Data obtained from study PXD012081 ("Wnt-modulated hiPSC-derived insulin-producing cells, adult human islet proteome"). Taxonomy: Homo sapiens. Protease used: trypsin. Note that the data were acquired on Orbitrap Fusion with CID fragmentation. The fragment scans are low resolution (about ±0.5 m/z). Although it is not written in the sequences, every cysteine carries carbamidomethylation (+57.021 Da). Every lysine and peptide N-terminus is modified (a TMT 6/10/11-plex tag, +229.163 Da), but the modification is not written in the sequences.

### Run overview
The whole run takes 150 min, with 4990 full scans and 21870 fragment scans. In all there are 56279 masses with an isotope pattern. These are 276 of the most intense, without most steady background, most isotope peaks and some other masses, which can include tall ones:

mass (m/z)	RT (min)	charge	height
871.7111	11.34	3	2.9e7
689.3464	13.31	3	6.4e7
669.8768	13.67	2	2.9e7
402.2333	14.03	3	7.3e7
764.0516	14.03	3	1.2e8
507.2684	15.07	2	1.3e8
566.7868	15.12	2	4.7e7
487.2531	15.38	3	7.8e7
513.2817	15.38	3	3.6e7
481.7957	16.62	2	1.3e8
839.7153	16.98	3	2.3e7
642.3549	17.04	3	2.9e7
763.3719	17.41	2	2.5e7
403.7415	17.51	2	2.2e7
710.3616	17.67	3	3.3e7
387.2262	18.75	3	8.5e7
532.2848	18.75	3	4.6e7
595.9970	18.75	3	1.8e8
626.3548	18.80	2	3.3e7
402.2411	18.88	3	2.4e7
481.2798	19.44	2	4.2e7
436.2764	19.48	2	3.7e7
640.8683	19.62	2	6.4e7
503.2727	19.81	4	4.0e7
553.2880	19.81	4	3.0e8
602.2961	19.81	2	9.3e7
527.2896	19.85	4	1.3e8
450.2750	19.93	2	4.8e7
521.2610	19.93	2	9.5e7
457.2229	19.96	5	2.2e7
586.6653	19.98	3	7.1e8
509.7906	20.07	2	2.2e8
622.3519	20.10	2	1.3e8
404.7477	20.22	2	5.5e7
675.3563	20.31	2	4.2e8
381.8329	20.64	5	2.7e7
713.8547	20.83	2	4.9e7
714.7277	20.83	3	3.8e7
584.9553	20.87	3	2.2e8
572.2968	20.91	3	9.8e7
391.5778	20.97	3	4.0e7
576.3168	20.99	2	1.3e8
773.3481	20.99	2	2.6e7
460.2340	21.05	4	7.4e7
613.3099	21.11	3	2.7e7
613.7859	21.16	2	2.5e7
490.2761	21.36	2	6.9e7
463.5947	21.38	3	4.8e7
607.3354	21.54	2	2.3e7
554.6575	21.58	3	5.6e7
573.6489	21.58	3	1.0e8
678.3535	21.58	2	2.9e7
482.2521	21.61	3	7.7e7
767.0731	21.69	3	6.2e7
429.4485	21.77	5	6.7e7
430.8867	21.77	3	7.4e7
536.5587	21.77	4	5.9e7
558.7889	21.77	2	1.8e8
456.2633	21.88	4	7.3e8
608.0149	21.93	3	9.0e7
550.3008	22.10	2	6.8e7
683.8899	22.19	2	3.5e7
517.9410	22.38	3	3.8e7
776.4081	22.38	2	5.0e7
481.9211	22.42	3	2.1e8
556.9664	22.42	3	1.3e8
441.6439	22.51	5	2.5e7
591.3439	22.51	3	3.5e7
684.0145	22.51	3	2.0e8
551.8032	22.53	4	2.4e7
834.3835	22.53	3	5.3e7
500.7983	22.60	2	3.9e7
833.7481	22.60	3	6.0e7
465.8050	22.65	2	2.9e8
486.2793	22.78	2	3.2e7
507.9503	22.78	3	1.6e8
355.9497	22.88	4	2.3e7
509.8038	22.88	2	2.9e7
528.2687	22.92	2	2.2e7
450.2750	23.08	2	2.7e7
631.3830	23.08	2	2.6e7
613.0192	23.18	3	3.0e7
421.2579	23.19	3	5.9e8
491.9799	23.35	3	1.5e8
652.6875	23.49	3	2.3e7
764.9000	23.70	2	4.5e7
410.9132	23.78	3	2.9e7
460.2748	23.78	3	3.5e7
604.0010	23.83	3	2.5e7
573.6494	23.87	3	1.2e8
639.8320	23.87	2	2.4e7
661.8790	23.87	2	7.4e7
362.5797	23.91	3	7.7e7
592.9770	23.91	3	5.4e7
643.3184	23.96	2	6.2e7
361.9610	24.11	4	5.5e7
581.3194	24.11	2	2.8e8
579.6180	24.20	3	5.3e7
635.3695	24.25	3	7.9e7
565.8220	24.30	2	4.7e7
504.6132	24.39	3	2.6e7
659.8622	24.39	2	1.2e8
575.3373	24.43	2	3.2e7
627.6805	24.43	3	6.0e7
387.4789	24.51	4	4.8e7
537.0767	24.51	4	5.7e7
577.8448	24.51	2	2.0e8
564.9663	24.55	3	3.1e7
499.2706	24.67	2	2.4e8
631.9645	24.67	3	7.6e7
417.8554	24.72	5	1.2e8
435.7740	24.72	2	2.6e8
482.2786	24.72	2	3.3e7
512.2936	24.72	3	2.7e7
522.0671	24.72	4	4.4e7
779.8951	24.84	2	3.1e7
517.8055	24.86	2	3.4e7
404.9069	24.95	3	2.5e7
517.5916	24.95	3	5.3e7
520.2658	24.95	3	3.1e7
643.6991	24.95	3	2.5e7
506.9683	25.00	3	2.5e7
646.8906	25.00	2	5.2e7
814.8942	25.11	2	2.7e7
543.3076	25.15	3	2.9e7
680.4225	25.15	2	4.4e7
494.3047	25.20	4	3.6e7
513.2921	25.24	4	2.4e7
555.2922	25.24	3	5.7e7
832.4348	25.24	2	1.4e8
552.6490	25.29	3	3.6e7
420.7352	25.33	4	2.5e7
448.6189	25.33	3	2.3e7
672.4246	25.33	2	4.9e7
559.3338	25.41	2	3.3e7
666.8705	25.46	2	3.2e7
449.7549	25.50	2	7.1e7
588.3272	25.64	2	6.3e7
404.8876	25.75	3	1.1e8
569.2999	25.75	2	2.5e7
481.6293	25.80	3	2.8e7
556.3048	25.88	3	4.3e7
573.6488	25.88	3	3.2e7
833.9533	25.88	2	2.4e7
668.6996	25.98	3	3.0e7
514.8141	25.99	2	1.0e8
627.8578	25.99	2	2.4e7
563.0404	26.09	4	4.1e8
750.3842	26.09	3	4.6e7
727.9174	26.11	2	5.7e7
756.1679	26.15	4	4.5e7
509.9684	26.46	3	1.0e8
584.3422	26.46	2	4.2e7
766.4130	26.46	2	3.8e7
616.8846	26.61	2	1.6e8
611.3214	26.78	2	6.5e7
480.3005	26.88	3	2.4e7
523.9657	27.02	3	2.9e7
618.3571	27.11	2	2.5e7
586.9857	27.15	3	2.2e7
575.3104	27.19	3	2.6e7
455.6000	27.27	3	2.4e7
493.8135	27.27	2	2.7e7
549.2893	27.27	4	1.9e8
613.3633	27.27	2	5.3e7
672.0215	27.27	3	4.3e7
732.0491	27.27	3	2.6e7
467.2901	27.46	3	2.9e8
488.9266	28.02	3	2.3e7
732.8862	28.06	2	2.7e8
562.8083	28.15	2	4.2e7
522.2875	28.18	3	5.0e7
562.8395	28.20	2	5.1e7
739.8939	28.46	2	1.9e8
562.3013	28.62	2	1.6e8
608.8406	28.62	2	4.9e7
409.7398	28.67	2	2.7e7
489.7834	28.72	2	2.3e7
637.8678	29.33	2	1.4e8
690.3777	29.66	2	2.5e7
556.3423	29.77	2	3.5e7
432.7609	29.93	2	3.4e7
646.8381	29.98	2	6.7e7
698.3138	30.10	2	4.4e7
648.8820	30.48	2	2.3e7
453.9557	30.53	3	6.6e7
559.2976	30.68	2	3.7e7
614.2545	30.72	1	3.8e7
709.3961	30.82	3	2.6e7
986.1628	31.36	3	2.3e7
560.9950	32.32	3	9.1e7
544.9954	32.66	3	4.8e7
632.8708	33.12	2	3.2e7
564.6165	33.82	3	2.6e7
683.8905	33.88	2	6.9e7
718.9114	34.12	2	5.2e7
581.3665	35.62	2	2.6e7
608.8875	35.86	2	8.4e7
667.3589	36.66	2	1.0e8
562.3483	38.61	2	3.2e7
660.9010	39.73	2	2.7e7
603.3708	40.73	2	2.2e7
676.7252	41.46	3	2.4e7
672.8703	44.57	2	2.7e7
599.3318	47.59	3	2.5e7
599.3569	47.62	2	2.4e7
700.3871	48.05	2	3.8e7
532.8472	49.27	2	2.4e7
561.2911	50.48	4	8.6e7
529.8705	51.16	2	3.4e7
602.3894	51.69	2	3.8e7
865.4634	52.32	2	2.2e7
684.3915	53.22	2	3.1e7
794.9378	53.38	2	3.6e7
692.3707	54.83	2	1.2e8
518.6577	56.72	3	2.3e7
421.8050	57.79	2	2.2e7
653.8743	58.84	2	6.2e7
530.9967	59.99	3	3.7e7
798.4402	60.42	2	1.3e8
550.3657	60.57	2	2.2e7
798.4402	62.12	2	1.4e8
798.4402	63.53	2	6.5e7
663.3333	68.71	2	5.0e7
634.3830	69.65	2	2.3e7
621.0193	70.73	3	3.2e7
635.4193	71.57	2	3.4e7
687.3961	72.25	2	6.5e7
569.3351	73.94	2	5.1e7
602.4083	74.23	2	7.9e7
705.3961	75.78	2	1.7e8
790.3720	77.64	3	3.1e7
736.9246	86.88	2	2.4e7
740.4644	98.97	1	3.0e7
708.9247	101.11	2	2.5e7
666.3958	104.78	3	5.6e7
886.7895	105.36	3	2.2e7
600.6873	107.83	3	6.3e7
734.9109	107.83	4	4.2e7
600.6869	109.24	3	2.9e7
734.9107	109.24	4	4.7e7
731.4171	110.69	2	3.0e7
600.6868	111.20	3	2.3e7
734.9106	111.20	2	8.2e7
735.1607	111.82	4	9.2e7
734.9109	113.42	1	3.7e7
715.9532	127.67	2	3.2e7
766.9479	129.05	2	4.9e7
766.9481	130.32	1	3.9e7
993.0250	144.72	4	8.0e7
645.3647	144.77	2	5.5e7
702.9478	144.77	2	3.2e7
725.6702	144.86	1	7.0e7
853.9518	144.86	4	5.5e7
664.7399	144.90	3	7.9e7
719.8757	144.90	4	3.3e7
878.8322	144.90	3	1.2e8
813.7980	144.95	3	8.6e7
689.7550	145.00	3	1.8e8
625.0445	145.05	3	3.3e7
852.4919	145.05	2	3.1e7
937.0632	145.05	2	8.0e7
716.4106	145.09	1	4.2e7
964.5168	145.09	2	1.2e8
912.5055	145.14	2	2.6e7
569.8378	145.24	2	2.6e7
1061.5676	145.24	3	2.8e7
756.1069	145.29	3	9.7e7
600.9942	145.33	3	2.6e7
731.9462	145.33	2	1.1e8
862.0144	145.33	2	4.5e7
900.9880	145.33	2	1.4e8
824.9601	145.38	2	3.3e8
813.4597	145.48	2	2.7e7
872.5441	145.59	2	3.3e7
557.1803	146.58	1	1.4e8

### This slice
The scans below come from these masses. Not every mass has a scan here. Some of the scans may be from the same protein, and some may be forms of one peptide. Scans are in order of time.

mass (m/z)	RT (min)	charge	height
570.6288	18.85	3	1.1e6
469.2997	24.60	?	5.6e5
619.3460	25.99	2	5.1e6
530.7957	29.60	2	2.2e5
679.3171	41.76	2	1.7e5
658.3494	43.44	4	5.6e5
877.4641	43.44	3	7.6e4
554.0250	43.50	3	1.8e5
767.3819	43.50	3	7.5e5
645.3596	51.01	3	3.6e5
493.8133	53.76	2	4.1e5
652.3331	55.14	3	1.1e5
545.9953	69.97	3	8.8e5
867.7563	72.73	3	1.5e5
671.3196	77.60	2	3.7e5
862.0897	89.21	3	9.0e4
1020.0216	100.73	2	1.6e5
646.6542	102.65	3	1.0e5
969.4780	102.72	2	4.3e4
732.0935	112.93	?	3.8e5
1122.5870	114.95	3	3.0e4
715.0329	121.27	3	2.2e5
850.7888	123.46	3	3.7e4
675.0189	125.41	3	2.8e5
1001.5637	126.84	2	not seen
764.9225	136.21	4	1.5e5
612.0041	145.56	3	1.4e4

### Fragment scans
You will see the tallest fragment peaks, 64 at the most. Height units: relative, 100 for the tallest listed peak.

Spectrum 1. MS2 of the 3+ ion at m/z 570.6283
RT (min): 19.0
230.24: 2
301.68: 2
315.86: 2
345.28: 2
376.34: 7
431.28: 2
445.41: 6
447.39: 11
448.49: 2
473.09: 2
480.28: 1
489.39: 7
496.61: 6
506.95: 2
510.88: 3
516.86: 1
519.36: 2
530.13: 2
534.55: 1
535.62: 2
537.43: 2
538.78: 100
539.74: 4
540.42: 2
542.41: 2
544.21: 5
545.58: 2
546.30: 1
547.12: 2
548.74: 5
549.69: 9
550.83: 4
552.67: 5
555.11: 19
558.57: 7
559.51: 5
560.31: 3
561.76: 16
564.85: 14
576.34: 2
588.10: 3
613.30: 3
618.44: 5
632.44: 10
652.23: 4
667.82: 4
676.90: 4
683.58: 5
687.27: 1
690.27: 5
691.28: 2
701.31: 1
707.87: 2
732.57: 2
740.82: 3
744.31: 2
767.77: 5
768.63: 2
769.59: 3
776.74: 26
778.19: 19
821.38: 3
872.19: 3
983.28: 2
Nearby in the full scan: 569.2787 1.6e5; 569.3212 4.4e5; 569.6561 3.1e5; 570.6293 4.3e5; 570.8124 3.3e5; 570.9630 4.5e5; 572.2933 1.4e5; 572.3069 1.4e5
Fragment matches: [(345.28, "b1"), (376.34, "y1"), (445.41, "b5²⁺"), (447.39, "y2"), (448.49, "y2 isotope"), (510.88, "b6²⁺"), (564.85, "p-H2O³⁺"), (632.44, "b8²⁺"), (667.82, "b9²⁺"), (683.58, "y9²⁺"), (821.38, "y5")]
Best hit: DREMQMNEAK (prob. 99%)

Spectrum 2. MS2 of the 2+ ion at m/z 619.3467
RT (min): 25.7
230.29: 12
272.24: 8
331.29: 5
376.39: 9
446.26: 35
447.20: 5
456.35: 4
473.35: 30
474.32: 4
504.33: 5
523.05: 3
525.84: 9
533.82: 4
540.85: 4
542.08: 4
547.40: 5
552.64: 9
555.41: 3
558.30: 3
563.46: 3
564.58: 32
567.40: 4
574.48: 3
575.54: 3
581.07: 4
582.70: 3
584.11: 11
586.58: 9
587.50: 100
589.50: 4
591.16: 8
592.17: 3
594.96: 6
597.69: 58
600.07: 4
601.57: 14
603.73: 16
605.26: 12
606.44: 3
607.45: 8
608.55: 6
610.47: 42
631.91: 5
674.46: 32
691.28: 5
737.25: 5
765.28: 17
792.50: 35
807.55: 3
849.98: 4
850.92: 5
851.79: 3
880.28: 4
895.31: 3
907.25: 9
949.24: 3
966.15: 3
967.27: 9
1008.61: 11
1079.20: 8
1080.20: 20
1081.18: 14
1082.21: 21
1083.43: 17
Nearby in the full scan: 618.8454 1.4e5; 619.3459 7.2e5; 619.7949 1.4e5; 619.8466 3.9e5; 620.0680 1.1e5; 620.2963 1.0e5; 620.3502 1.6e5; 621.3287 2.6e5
Fragment matches: [(331.29, "y2"), (446.26, "y3"), (447.20, "y3 isotope"), (473.35, "b2-H2O"), (547.40, "y4"), (587.50, "b3-NH3"), (610.47, "p-H2O²⁺"), (674.46, "b4-NH3"), (691.28, "b4"), (792.50, "b5"), (907.25, "b6")]
Best hit: FNISTDRR (prob. 75%)

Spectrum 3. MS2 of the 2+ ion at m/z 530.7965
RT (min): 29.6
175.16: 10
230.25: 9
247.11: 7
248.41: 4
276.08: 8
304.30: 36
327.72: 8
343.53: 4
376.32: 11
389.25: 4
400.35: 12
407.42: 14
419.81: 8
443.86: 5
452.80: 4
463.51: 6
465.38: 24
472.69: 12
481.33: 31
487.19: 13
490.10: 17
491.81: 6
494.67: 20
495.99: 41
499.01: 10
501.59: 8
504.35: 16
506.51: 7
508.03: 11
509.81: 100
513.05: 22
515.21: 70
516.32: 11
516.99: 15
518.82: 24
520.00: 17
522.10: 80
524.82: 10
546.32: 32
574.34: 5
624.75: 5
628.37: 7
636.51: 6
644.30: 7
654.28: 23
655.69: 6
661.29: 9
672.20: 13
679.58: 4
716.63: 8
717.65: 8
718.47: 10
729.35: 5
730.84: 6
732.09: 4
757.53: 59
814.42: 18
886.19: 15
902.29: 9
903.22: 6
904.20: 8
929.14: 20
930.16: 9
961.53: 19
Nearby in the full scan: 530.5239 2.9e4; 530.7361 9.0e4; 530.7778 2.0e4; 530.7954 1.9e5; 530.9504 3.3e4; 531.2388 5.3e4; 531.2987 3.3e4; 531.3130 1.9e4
Fragment matches: [(175.16, "y1"), (304.30, "y2"), (343.53, "b1"), (400.35, "b2"), (487.19, "a3"), (515.21, "b3"), (516.32, "b3 isotope"), (522.10, "p-H2O²⁺"), (546.32, "y4"), (628.37, "b4"), (644.30, "y5-NH3"), (661.29, "y5"), (718.47, "y6"), (757.53, "b5")]
Best hit: LGDLEER (prob. 99%)

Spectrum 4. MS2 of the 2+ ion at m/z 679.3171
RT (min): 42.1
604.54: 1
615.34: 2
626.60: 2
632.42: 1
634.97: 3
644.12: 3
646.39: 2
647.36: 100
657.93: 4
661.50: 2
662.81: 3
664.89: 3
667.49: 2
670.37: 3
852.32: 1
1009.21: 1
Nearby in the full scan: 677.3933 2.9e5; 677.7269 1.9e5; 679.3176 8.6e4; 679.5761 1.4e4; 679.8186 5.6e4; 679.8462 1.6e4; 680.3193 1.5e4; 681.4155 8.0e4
Fragment matches: [(670.37, "p-H2O²⁺")]
Best hit: EM[Oxidation]PCFCLR (prob. 60%)

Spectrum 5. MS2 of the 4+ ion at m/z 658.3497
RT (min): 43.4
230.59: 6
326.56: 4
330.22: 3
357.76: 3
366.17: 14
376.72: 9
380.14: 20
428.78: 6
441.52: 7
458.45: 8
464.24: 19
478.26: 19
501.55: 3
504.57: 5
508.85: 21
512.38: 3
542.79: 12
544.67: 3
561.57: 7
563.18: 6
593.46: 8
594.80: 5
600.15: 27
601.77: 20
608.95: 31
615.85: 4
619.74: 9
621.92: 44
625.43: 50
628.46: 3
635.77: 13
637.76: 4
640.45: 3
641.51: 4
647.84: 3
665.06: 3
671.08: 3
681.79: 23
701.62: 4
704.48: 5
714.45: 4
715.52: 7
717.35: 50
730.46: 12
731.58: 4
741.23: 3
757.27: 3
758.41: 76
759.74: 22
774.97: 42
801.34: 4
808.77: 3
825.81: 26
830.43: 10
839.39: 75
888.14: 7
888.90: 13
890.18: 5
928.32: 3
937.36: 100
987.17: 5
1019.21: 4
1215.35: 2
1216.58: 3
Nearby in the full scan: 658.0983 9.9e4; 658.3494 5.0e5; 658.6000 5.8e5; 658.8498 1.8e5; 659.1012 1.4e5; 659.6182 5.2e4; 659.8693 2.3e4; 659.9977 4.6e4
Fragment matches: [(380.14, "b4²⁺"), (458.45, "b2"), (593.46, "a3"), (600.15, "b8²⁺"), (601.77, "y6²⁺"), (625.43, "y12³⁺"), (635.77, "b9²⁺"), (640.45, "y4-H2O"), (681.79, "y7²⁺"), (715.52, "b10²⁺"), (717.35, "y8²⁺"), (730.46, "a4"), (758.41, "b4"), (830.43, "y10-NH3²⁺ or y10-H2O²⁺"), (839.39, "y10²⁺"), (888.90, "y11²⁺"), (937.36, "y12²⁺"), (987.17, "b12²⁺")]
Best hit: NNYHPVEDACWKPGQK (prob. 99%)

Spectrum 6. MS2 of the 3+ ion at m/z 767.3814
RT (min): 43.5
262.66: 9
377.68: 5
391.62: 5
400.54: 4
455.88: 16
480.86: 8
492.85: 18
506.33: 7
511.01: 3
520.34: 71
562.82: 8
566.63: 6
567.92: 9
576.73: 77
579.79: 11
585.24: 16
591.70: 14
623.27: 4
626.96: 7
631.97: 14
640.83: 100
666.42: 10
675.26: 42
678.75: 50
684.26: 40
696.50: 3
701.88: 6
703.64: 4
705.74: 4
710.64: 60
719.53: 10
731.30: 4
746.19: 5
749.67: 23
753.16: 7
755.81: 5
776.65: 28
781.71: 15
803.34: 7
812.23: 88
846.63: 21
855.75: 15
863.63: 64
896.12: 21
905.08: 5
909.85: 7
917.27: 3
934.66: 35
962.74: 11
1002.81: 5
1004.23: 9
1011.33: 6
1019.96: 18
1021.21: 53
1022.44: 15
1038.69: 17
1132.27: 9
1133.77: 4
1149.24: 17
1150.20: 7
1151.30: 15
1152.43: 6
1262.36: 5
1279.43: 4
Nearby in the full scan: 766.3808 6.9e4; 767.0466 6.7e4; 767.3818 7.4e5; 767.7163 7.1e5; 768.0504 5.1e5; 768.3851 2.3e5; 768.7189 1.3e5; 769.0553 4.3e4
Fragment matches: [(391.62, "b5²⁺"), (566.63, "y11-H2O²⁺"), (576.73, "b8²⁺"), (579.79, "b3"), (591.70, "y5"), (640.83, "b9²⁺"), (666.42, "b4"), (675.26, "b10-H2O²⁺"), (678.75, "y6"), (684.26, "b10²⁺"), (696.50, "y13²⁺"), (710.64, "b11-H2O²⁺"), (719.53, "b11²⁺"), (749.67, "y7"), (776.65, "b12²⁺"), (781.71, "b5"), (812.23, "b13²⁺"), (846.63, "y8-NH3 or b14-H2O²⁺"), (855.75, "b14²⁺"), (863.63, "y8"), (896.12, "b15-H2O²⁺"), (905.08, "b15²⁺"), (909.85, "b6"), (934.66, "y9"), (962.74, "b16²⁺"), (1011.33, "b17-H2O²⁺"), (1038.69, "b7"), (1133.77, "b8-H2O")]
Best hit: IHVSDQELQSANASVDDSR (prob. 99%)

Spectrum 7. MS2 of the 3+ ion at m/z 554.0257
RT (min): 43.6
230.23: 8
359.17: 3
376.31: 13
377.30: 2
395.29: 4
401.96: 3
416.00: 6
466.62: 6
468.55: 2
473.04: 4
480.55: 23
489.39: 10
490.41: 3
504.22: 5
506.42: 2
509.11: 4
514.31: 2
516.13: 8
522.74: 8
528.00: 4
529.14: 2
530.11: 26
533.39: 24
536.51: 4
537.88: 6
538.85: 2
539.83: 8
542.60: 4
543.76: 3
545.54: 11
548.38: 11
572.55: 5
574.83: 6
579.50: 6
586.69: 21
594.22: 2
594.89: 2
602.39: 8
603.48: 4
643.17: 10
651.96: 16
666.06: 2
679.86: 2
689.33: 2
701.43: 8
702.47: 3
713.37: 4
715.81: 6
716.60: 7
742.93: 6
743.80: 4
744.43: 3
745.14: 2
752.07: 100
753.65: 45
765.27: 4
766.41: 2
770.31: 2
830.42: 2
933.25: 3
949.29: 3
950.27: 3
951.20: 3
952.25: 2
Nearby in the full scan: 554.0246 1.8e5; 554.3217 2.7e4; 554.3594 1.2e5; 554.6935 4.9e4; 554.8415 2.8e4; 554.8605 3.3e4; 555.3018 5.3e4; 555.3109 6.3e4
Fragment matches: [(376.31, "y1"), (377.30, "y1 isotope"), (480.55, "y4²⁺"), (489.39, "y2"), (490.41, "y2 isotope"), (530.11, "b5²⁺"), (537.88, "y5²⁺"), (548.38, "p-H2O³⁺"), (586.69, "b6²⁺"), (602.39, "y3"), (603.48, "y3 isotope"), (643.17, "b7²⁺ or y7-H2O²⁺"), (651.96, "y7²⁺"), (701.43, "b4"), (702.47, "b4 isotope")]
Best hit: QDLDKLIK (prob. 70%); or ENKEVILK (prob. 10%); or ENEVLKIK (prob. 5%)
More than one peptide fits the precursor and some of the fragments.

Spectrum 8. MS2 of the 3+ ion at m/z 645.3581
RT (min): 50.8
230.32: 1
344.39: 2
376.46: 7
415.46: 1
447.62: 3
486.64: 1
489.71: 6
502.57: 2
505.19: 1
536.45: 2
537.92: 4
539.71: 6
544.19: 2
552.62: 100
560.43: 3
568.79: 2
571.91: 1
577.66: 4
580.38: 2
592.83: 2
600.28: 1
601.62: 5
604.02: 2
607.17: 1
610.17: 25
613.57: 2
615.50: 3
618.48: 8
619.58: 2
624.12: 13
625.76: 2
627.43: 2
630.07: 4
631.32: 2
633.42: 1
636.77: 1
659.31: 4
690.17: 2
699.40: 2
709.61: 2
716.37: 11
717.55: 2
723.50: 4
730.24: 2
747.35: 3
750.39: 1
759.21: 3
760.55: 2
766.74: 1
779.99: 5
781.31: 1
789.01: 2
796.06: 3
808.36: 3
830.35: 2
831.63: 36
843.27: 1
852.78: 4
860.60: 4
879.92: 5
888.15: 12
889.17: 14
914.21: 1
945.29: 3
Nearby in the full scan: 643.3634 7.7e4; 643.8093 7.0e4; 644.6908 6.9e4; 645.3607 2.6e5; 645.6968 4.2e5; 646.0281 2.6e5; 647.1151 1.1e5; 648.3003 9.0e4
Fragment matches: [(376.46, "y1"), (502.57, "b3"), (537.92, "b8²⁺"), (552.62, "y7²⁺"), (610.17, "y8²⁺"), (618.48, "y3"), (619.58, "y3 isotope"), (716.37, "b5"), (717.55, "b5 isotope"), (723.50, "b11²⁺"), (760.55, "y11²⁺"), (779.99, "b12²⁺"), (796.06, "y12²⁺"), (831.63, "b6"), (860.60, "y5")]
Best hit: NASVDDSRLEELK (prob. 99%)

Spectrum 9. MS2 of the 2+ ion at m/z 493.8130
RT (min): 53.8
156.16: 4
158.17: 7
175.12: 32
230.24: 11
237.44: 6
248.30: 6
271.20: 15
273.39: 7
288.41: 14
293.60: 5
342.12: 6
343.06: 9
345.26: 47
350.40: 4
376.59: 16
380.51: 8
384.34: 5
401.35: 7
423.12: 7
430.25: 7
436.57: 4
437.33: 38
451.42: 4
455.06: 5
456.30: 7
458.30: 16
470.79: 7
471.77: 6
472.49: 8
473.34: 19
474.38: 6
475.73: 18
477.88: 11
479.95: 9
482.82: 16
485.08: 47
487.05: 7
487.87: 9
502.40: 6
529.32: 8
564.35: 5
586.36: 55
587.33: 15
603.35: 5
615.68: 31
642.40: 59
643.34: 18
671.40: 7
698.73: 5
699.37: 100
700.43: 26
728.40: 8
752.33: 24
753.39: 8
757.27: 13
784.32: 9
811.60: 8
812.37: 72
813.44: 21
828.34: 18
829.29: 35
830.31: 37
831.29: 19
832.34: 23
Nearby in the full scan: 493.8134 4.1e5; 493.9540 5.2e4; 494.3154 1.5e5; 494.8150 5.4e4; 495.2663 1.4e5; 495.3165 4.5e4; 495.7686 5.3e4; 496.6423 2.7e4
Fragment matches: [(158.17, "y1-NH3"), (175.12, "y1"), (345.26, "y3"), (458.30, "y4"), (485.08, "p-H2O²⁺"), (529.32, "b3"), (587.33, "y5"), (642.40, "b4"), (643.34, "b4 isotope"), (700.43, "y6"), (812.37, "b6"), (813.44, "b6 isotope")]
Best hit: GIELAVR (prob. 35%); or VALEGLR (prob. 30%)
More than one peptide fits the precursor and some of the fragments.

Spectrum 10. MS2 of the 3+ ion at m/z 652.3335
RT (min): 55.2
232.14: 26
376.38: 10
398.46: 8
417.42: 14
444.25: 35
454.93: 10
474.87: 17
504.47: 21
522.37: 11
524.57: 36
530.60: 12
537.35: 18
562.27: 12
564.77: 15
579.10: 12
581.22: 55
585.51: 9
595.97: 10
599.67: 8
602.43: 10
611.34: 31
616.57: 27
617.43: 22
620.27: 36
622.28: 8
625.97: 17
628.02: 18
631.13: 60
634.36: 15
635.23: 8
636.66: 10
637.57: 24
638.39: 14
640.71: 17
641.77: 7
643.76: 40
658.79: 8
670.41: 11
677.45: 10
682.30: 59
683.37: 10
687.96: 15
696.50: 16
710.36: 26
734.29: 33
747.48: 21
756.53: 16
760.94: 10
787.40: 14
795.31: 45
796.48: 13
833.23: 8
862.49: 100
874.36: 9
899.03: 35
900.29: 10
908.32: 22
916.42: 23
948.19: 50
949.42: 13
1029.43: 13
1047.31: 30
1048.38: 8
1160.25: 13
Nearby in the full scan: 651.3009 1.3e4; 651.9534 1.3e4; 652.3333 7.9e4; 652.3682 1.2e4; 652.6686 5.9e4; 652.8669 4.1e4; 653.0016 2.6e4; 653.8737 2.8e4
Fragment matches: [(232.14, "y2"), (444.25, "y4"), (454.93, "y8²⁺"), (504.47, "y9²⁺"), (524.57, "b8²⁺"), (562.27, "b3"), (581.22, "y5"), (611.34, "y11²⁺"), (637.57, "b10²⁺"), (682.30, "y6"), (683.37, "y6 isotope"), (687.96, "b11²⁺"), (734.29, "b5"), (747.48, "b12-H2O²⁺"), (756.53, "b12²⁺"), (795.31, "y7"), (796.48, "y7 isotope"), (833.23, "b6"), (862.49, "b14²⁺"), (908.32, "y8"), (948.19, "b7"), (1029.43, "b8-H2O"), (1047.31, "b8"), (1048.38, "b8 isotope")]
Best hit: ATCGDVDVLITHPDGR (prob. 99%)

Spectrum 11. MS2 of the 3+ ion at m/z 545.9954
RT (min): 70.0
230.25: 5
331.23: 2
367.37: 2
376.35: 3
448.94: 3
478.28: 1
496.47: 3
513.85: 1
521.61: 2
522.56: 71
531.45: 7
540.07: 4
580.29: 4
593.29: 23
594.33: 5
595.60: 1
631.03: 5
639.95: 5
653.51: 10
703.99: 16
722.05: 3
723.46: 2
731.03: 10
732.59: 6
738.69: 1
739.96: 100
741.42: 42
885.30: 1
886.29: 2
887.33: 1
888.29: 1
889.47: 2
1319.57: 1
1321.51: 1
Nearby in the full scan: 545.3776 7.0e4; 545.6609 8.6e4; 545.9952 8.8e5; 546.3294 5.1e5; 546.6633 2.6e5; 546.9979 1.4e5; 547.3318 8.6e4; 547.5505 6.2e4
Fragment matches: [(331.23, "b1"), (376.35, "y1"), (448.94, "y3²⁺"), (478.28, "b2"), (522.56, "y4²⁺"), (540.07, "p-H2O³⁺"), (580.29, "y5²⁺"), (593.29, "b3"), (594.33, "b3 isotope"), (631.03, "b6²⁺"), (653.51, "y6²⁺")]
Best hit: TFDFYKK (prob. 99%)

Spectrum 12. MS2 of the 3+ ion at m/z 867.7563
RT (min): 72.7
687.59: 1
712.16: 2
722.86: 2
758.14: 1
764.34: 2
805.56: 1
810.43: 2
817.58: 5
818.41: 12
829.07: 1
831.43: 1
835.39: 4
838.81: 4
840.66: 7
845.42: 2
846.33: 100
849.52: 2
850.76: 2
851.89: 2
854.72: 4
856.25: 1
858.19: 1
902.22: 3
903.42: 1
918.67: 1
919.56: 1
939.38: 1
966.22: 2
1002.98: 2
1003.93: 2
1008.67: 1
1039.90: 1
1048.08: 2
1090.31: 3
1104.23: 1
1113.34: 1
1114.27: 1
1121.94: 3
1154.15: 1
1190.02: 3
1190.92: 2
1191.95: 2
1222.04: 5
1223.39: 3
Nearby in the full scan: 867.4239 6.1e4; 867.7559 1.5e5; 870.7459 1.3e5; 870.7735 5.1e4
Fragment matches: [(835.39, "y5-NH3"), (1121.94, "y16²⁺")]
Best hit: QYSSYNFFRPDNEEAM[Oxidation]K isolated at M+1 (prob. 60%)

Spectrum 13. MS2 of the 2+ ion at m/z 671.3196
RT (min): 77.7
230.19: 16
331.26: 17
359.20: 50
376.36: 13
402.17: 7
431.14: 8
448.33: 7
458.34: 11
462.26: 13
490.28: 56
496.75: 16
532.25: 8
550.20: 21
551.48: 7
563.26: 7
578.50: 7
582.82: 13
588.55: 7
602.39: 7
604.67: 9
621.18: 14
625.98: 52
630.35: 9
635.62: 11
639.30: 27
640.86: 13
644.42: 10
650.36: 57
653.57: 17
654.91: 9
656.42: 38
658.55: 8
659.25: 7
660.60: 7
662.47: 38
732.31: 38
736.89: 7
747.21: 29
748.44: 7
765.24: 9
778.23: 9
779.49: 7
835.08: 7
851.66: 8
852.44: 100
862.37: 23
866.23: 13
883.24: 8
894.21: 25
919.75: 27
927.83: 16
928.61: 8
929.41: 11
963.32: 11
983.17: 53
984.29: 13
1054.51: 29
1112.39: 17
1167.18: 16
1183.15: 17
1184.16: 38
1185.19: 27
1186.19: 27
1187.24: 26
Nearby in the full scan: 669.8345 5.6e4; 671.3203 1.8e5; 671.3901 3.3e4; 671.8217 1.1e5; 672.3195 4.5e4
Fragment matches: [(331.26, "a1"), (359.20, "b1"), (431.14, "y3-NH3"), (448.33, "y3"), (462.26, "a2"), (490.28, "b2"), (662.47, "p-H2O²⁺"), (747.21, "b4"), (852.44, "y6"), (894.21, "b5"), (983.17, "y7"), (984.29, "y7 isotope"), (1054.51, "b6")]
Best hit: EMPCFCLR (prob. 99%)

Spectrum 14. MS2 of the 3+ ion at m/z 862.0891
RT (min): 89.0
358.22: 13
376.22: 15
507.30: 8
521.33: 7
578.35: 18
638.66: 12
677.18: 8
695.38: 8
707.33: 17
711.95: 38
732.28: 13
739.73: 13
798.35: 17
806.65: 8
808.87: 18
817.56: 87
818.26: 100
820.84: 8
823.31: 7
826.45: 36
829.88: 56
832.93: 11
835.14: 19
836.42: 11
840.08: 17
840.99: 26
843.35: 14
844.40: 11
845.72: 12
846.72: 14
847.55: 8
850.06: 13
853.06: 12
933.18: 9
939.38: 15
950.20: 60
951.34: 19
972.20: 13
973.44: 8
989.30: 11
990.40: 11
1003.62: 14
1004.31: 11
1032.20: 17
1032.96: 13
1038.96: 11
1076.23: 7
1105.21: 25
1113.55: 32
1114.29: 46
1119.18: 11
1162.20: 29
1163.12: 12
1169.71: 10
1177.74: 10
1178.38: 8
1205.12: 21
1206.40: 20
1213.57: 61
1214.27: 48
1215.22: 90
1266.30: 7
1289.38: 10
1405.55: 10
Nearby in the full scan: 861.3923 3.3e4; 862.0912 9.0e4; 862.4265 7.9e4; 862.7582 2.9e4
Fragment matches: [(358.22, "b1 or y1-H2O"), (376.22, "y1"), (507.30, "y2"), (521.33, "b2"), (578.35, "y3"), (677.18, "b4-H2O"), (695.38, "b4"), (707.33, "y4"), (711.95, "b9²⁺"), (806.65, "y11²⁺"), (808.87, "b11-H2O²⁺"), (818.26, "b11²⁺"), (836.42, "y5"), (939.38, "b13²⁺"), (950.20, "y6"), (951.34, "y6 isotope"), (972.20, "b6"), (989.30, "y14²⁺"), (1004.31, "b14²⁺"), (1032.20, "y15²⁺"), (1105.21, "b16²⁺ or y16-H2O²⁺"), (1114.29, "y16²⁺"), (1266.30, "b8")]
Best hit: QYSSYNFFRPDNEEAMK (prob. 99%)

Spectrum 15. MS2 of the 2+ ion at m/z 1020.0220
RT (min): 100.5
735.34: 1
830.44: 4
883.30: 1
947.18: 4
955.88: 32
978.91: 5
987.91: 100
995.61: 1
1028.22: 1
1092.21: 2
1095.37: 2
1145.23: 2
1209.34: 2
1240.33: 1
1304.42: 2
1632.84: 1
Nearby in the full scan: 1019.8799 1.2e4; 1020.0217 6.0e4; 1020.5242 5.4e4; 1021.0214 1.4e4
Fragment matches: [(830.44, "y8"), (947.18, "b7"), (1209.34, "b9")]
Best hit: IM[Oxidation]ASSPDM[Oxidation]DLATVSALR (prob. 60%)

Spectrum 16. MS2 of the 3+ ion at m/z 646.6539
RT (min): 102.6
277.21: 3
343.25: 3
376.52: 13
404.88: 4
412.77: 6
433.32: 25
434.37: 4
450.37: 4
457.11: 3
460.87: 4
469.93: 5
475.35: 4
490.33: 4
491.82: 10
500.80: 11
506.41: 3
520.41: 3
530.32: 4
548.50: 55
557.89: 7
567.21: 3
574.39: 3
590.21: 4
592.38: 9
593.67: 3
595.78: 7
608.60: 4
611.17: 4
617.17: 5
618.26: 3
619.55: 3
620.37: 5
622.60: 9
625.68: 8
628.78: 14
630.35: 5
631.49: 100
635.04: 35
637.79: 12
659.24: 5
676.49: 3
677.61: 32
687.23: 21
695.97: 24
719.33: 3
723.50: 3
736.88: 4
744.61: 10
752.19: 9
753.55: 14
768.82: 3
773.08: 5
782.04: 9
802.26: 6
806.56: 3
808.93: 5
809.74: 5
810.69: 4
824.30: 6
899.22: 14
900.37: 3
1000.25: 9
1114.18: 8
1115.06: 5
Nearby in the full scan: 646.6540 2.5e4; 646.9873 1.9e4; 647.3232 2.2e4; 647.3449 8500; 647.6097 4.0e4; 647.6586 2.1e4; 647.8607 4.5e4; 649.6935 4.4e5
Fragment matches: [(433.32, "y2"), (434.37, "y2 isotope"), (469.93, "y6²⁺"), (491.82, "b6-H2O²⁺"), (500.80, "b6²⁺"), (520.41, "y7²⁺"), (548.50, "y3"), (557.89, "b7²⁺"), (592.38, "b3"), (631.49, "b8²⁺"), (677.61, "y4"), (687.23, "b9-H2O²⁺ or b9-NH3²⁺"), (695.97, "b9²⁺"), (744.61, "b10-H2O²⁺"), (752.19, "b4"), (753.55, "b10²⁺"), (782.04, "b11²⁺ or y11-H2O²⁺"), (824.30, "y5"), (899.22, "b5"), (900.37, "b5 isotope"), (1000.25, "b6")]
Best hit: QSFCFTNFEN[Deamidated]GK (prob. 99%)

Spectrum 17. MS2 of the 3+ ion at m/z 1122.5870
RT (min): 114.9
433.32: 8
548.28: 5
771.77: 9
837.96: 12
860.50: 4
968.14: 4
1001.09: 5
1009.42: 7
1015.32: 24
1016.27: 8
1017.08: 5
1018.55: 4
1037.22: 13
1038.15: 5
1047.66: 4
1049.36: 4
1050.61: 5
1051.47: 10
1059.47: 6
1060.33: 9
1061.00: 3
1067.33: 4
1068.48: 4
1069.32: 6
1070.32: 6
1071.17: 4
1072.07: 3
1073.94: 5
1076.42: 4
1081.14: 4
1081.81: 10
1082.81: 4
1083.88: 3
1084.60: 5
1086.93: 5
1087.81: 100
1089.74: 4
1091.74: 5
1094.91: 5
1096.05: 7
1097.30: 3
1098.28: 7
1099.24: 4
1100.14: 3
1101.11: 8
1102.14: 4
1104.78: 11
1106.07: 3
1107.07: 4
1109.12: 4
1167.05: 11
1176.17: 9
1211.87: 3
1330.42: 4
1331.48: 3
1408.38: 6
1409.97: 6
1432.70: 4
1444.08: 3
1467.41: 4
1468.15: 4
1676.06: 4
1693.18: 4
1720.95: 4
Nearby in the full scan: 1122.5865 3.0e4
Fragment matches: [(548.28, "y3"), (771.77, "b12-H2O²⁺"), (837.96, "b13²⁺"), (1015.32, "y7"), (1016.27, "y7 isotope"), (1060.33, "b17-NH3²⁺ or b17-H2O²⁺"), (1167.05, "b19-H2O²⁺"), (1176.17, "b19²⁺"), (1330.42, "y10")]
Best hit: IVQTYHVNM[Oxidation]AGTNPYTTITPQEIN[Deamidated]GK (prob. 85%)

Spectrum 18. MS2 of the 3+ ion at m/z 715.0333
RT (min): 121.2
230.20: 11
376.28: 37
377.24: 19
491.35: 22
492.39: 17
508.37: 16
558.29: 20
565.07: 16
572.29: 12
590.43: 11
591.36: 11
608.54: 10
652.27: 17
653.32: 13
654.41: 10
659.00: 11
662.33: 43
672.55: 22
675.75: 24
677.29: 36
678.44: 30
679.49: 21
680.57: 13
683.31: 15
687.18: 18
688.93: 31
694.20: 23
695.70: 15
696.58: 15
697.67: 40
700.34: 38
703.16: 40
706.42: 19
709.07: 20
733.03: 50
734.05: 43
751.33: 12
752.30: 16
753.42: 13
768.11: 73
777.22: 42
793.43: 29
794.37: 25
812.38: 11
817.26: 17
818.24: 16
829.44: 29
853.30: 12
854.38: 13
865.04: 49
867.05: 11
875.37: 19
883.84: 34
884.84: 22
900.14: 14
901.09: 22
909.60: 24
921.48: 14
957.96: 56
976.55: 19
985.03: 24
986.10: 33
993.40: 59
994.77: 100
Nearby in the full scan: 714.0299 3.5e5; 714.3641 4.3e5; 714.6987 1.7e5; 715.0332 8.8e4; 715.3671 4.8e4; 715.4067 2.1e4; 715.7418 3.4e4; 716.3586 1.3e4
Fragment matches: -
Best hit: no confident match

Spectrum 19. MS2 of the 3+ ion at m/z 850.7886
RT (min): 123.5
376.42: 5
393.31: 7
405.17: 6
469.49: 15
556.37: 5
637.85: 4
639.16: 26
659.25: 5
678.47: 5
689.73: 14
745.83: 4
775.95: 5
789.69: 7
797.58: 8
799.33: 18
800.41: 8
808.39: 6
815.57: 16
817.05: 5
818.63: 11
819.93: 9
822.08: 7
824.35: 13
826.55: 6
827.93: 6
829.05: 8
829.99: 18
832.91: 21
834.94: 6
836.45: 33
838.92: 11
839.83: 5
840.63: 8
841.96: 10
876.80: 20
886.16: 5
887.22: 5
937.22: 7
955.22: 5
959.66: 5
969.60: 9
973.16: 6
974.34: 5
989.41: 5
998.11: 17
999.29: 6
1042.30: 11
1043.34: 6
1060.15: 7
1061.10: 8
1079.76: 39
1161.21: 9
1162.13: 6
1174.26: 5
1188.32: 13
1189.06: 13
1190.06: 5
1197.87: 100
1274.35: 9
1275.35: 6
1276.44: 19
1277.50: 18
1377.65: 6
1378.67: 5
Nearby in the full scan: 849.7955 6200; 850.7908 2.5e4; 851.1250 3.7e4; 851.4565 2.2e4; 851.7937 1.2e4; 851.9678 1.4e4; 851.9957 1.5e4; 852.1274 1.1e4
Fragment matches: [(469.49, "y5²⁺"), (637.85, "b10²⁺"), (689.73, "y9²⁺"), (745.83, "y10²⁺"), (799.33, "b5"), (800.41, "b5 isotope"), (808.39, "y4"), (824.35, "y12-NH3²⁺ or y12-H2O²⁺"), (832.91, "y12²⁺"), (876.80, "y13²⁺"), (886.16, "b6"), (955.22, "b7-H2O"), (969.60, "y15²⁺"), (973.16, "b7"), (974.34, "b7 isotope"), (998.11, "y16²⁺"), (1042.30, "b8-H2O"), (1043.34, "b8-H2O isotope"), (1060.15, "b8"), (1079.76, "y17²⁺"), (1189.06, "b17²⁺"), (1274.35, "b10"), (1275.35, "b10 isotope"), (1276.44, "y8"), (1277.50, "y8 isotope"), (1377.65, "y9"), (1378.67, "y9 isotope")]
Best hit: YYGGESSSITPLEELYKR (prob. 99%)

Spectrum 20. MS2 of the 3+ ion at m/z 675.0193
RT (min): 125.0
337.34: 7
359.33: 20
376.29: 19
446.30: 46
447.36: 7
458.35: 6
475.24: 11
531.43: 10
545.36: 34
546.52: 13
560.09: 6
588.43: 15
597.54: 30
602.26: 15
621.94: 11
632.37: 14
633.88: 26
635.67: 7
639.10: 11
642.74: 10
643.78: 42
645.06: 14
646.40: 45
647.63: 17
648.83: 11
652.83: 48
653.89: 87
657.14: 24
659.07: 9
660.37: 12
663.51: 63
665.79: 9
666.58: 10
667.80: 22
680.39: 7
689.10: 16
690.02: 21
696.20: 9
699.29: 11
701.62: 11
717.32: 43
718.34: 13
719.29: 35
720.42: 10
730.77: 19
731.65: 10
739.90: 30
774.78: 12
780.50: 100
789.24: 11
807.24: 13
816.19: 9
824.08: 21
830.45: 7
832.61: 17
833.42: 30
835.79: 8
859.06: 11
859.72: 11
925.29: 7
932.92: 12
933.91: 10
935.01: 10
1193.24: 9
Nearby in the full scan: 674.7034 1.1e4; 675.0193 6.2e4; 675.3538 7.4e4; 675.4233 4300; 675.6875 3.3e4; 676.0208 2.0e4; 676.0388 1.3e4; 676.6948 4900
Fragment matches: [(359.33, "y3"), (446.30, "y4"), (447.36, "y4 isotope"), (545.36, "y5 or b3"), (588.43, "b9-H2O²⁺"), (597.54, "b9²⁺"), (632.37, "b4"), (646.40, "y6"), (652.83, "y12²⁺"), (653.89, "b10²⁺"), (680.39, "b11-H2O²⁺"), (717.32, "y7"), (718.34, "y7 isotope"), (719.29, "b5"), (720.42, "b5 isotope"), (739.90, "y14²⁺ or b12²⁺"), (780.50, "b13-H2O²⁺"), (824.08, "b14-H2O²⁺"), (830.45, "y8"), (925.29, "b16²⁺")]
Best hit: IMASSPDM[Oxidation]DLATVSALR (prob. 99%)

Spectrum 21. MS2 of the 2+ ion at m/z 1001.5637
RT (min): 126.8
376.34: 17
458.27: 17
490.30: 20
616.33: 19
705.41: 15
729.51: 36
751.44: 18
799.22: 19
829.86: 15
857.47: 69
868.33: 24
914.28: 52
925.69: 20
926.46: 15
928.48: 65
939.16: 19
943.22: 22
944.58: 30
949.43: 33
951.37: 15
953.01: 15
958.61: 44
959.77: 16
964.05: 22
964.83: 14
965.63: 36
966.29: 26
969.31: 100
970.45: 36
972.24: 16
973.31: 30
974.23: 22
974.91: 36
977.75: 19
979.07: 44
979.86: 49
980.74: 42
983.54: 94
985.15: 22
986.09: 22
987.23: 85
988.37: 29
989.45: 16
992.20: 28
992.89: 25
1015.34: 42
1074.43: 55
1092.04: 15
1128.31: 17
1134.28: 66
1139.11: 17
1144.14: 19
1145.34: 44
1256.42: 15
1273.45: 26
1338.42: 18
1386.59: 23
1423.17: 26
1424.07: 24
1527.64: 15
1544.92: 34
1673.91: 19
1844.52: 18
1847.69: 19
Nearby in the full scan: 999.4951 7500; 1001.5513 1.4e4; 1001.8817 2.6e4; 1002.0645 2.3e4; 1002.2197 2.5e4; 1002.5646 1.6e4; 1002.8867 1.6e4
Fragment matches: [(458.27, "b2"), (616.33, "b4"), (729.51, "b5"), (857.47, "b6"), (928.48, "b7"), (987.23, "y9"), (988.37, "y9 isotope"), (1015.34, "b8"), (1074.43, "y10"), (1145.34, "y11"), (1273.45, "y12"), (1386.59, "y13"), (1527.64, "y15-NH3"), (1544.92, "y15"), (1673.91, "y16")]
Best hit: VEGTLQASPPGYLTALR (prob. 90%)

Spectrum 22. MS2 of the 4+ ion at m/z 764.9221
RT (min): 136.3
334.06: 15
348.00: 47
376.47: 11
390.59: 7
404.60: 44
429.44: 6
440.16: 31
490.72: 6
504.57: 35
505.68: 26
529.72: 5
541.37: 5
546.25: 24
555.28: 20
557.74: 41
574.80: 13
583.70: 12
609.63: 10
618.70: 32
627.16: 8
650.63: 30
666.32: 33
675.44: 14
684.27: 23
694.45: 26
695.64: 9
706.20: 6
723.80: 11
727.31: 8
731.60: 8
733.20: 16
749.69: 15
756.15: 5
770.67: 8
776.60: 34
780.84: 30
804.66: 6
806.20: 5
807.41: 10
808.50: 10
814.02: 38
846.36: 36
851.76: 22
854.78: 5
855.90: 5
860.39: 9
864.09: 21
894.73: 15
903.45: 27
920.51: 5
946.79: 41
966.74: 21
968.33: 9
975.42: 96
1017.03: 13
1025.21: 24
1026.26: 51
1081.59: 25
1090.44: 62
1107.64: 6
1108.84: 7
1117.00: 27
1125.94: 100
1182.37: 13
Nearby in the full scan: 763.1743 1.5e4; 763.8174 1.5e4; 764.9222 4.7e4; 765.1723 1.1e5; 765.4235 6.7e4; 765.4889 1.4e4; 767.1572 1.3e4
Fragment matches: [(348.00, "b4²⁺"), (376.47, "y1"), (404.60, "b5²⁺"), (429.44, "b2"), (440.16, "b6²⁺"), (504.57, "b7²⁺"), (529.72, "a3"), (555.28, "b8²⁺"), (557.74, "b3"), (583.70, "b9²⁺"), (609.63, "y6²⁺"), (618.70, "y3"), (627.16, "b10²⁺"), (650.63, "y13³⁺"), (666.32, "y7²⁺"), (684.27, "b11²⁺"), (694.45, "b4"), (695.64, "b4 isotope"), (723.80, "y8²⁺"), (731.60, "y4"), (749.69, "b12²⁺"), (780.84, "y9²⁺"), (846.36, "y10²⁺"), (864.09, "b14²⁺"), (903.45, "y11²⁺"), (946.79, "y12²⁺"), (975.42, "y13²⁺"), (1017.03, "y14-H2O²⁺"), (1090.44, "y15²⁺"), (1108.84, "b8"), (1117.00, "y16-H2O²⁺"), (1125.94, "y16²⁺"), (1182.37, "y17²⁺")]
Best hit: QAQHLAETGSNMNDLKELLEK (prob. 99%)

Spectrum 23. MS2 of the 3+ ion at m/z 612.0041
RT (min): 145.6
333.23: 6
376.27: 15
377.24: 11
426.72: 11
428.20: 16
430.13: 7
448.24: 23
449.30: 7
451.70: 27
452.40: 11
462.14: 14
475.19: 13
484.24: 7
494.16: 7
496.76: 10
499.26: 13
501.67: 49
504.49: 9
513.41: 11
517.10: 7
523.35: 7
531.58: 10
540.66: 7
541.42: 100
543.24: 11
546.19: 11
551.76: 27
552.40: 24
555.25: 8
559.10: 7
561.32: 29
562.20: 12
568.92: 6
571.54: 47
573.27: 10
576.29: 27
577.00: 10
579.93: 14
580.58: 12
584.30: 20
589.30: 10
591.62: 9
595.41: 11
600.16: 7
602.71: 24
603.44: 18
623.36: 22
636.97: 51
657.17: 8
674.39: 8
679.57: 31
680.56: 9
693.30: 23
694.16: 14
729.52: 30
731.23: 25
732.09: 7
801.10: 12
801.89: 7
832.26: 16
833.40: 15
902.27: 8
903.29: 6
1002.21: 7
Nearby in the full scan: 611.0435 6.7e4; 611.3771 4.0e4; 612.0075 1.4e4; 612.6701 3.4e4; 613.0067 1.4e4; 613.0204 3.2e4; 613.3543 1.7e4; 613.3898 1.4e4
Fragment matches: [(333.23, "y3"), (430.13, "y4-H2O"), (448.24, "y4"), (449.30, "y4 isotope"), (475.19, "a2"), (501.67, "y10²⁺ or b7²⁺"), (551.76, "b8²⁺"), (561.32, "y5"), (562.20, "y5 isotope"), (571.54, "b9-H2O²⁺"), (580.58, "b9²⁺"), (636.97, "b10²⁺"), (674.39, "y6"), (693.30, "b11²⁺"), (731.23, "y7"), (732.09, "y7 isotope"), (832.26, "y8"), (902.27, "b6"), (903.29, "b6 isotope")]
Best hit: WSLSQAVTGLIDTGR isolated at M+1 (prob. 65%); or WSLSQ[Deamidated]AVTGLIDTGR (prob. 25%)
A deamidated peptide is hard to tell from a heavier isotope of the unmodified one.

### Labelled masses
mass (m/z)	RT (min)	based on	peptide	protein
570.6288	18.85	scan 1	DREMQMNEAK	ATG16L1
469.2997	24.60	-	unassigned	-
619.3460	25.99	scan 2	FNISTDRR (uncertain)	CSDE1, if the peptide is right
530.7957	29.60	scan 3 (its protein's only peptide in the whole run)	LGDLEER	STXBP5 (rests on one peptide)
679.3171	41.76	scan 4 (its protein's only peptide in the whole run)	EM[Oxidation]PCFCLR (uncertain)	NUDCD1, if the peptide is right (rests on one peptide)
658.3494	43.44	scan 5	NNYHPVEDACWKPGQK	LIG1
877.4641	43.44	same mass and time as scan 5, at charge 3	NNYHPVEDACWKPGQK	LIG1
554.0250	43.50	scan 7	QDLDKLIK (uncertain)	-
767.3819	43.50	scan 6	IHVSDQELQSANASVDDSR	UBA1
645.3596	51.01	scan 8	NASVDDSRLEELK	UBA1
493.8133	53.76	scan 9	GIELAVR (only a guess)	-
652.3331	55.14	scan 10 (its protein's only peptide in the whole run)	ATCGDVDVLITHPDGR	POLL (rests on one peptide)
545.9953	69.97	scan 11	TFDFYKK	MRPL38
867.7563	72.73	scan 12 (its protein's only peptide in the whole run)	QYSSYNFFRPDNEEAM[Oxidation]K isolated at M+1 (uncertain)	PFKFB3, if the peptide is right (rests on one peptide)
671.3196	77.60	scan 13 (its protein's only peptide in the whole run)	EMPCFCLR	NUDCD1 (rests on one peptide)
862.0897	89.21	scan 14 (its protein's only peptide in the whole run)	QYSSYNFFRPDNEEAMK	PFKFB3 (rests on one peptide)
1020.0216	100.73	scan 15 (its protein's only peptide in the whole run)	IM[Oxidation]ASSPDM[Oxidation]DLATVSALR (uncertain)	PYCR1, if the peptide is right (rests on one peptide)
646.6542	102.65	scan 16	QSFCFTNFEN[Deamidated]GK	FBN2
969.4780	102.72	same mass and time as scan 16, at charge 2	QSFCFTNFEN[Deamidated]GK	FBN2
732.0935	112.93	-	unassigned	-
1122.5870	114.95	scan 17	IVQTYHVNM[Oxidation]AGTNPYTTITPQEIN[Deamidated]GK	ACTN1
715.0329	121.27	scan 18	unassigned	-
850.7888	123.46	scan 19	YYGGESSSITPLEELYKR	GDI1
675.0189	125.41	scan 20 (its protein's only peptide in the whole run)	IMASSPDM[Oxidation]DLATVSALR	PYCR1 (rests on one peptide)
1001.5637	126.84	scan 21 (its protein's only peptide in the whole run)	VEGTLQASPPGYLTALR	ENTPD6 (rests on one peptide)
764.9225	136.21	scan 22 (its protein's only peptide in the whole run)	QAQHLAETGSNMNDLKELLEK	SKIC3 (rests on one peptide)
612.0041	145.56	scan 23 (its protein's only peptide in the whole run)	WSLSQAVTGLIDTGR isolated at M+1 (uncertain)	SKIC3 (rests on one peptide)

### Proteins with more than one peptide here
- Scans 6 and 8: 2 peptides of Ubiquitin-like modifier-activating enzyme 1 (UBA1, P22314). These scans cover residues 807-830 of its 1058 residues.
- Scans 22 and 23: 2 peptides of Superkiller complex protein 3 (SKIC3, Q6PGP7). These scans cover residues 789-809 and 1327-1341 of its 1564 residues.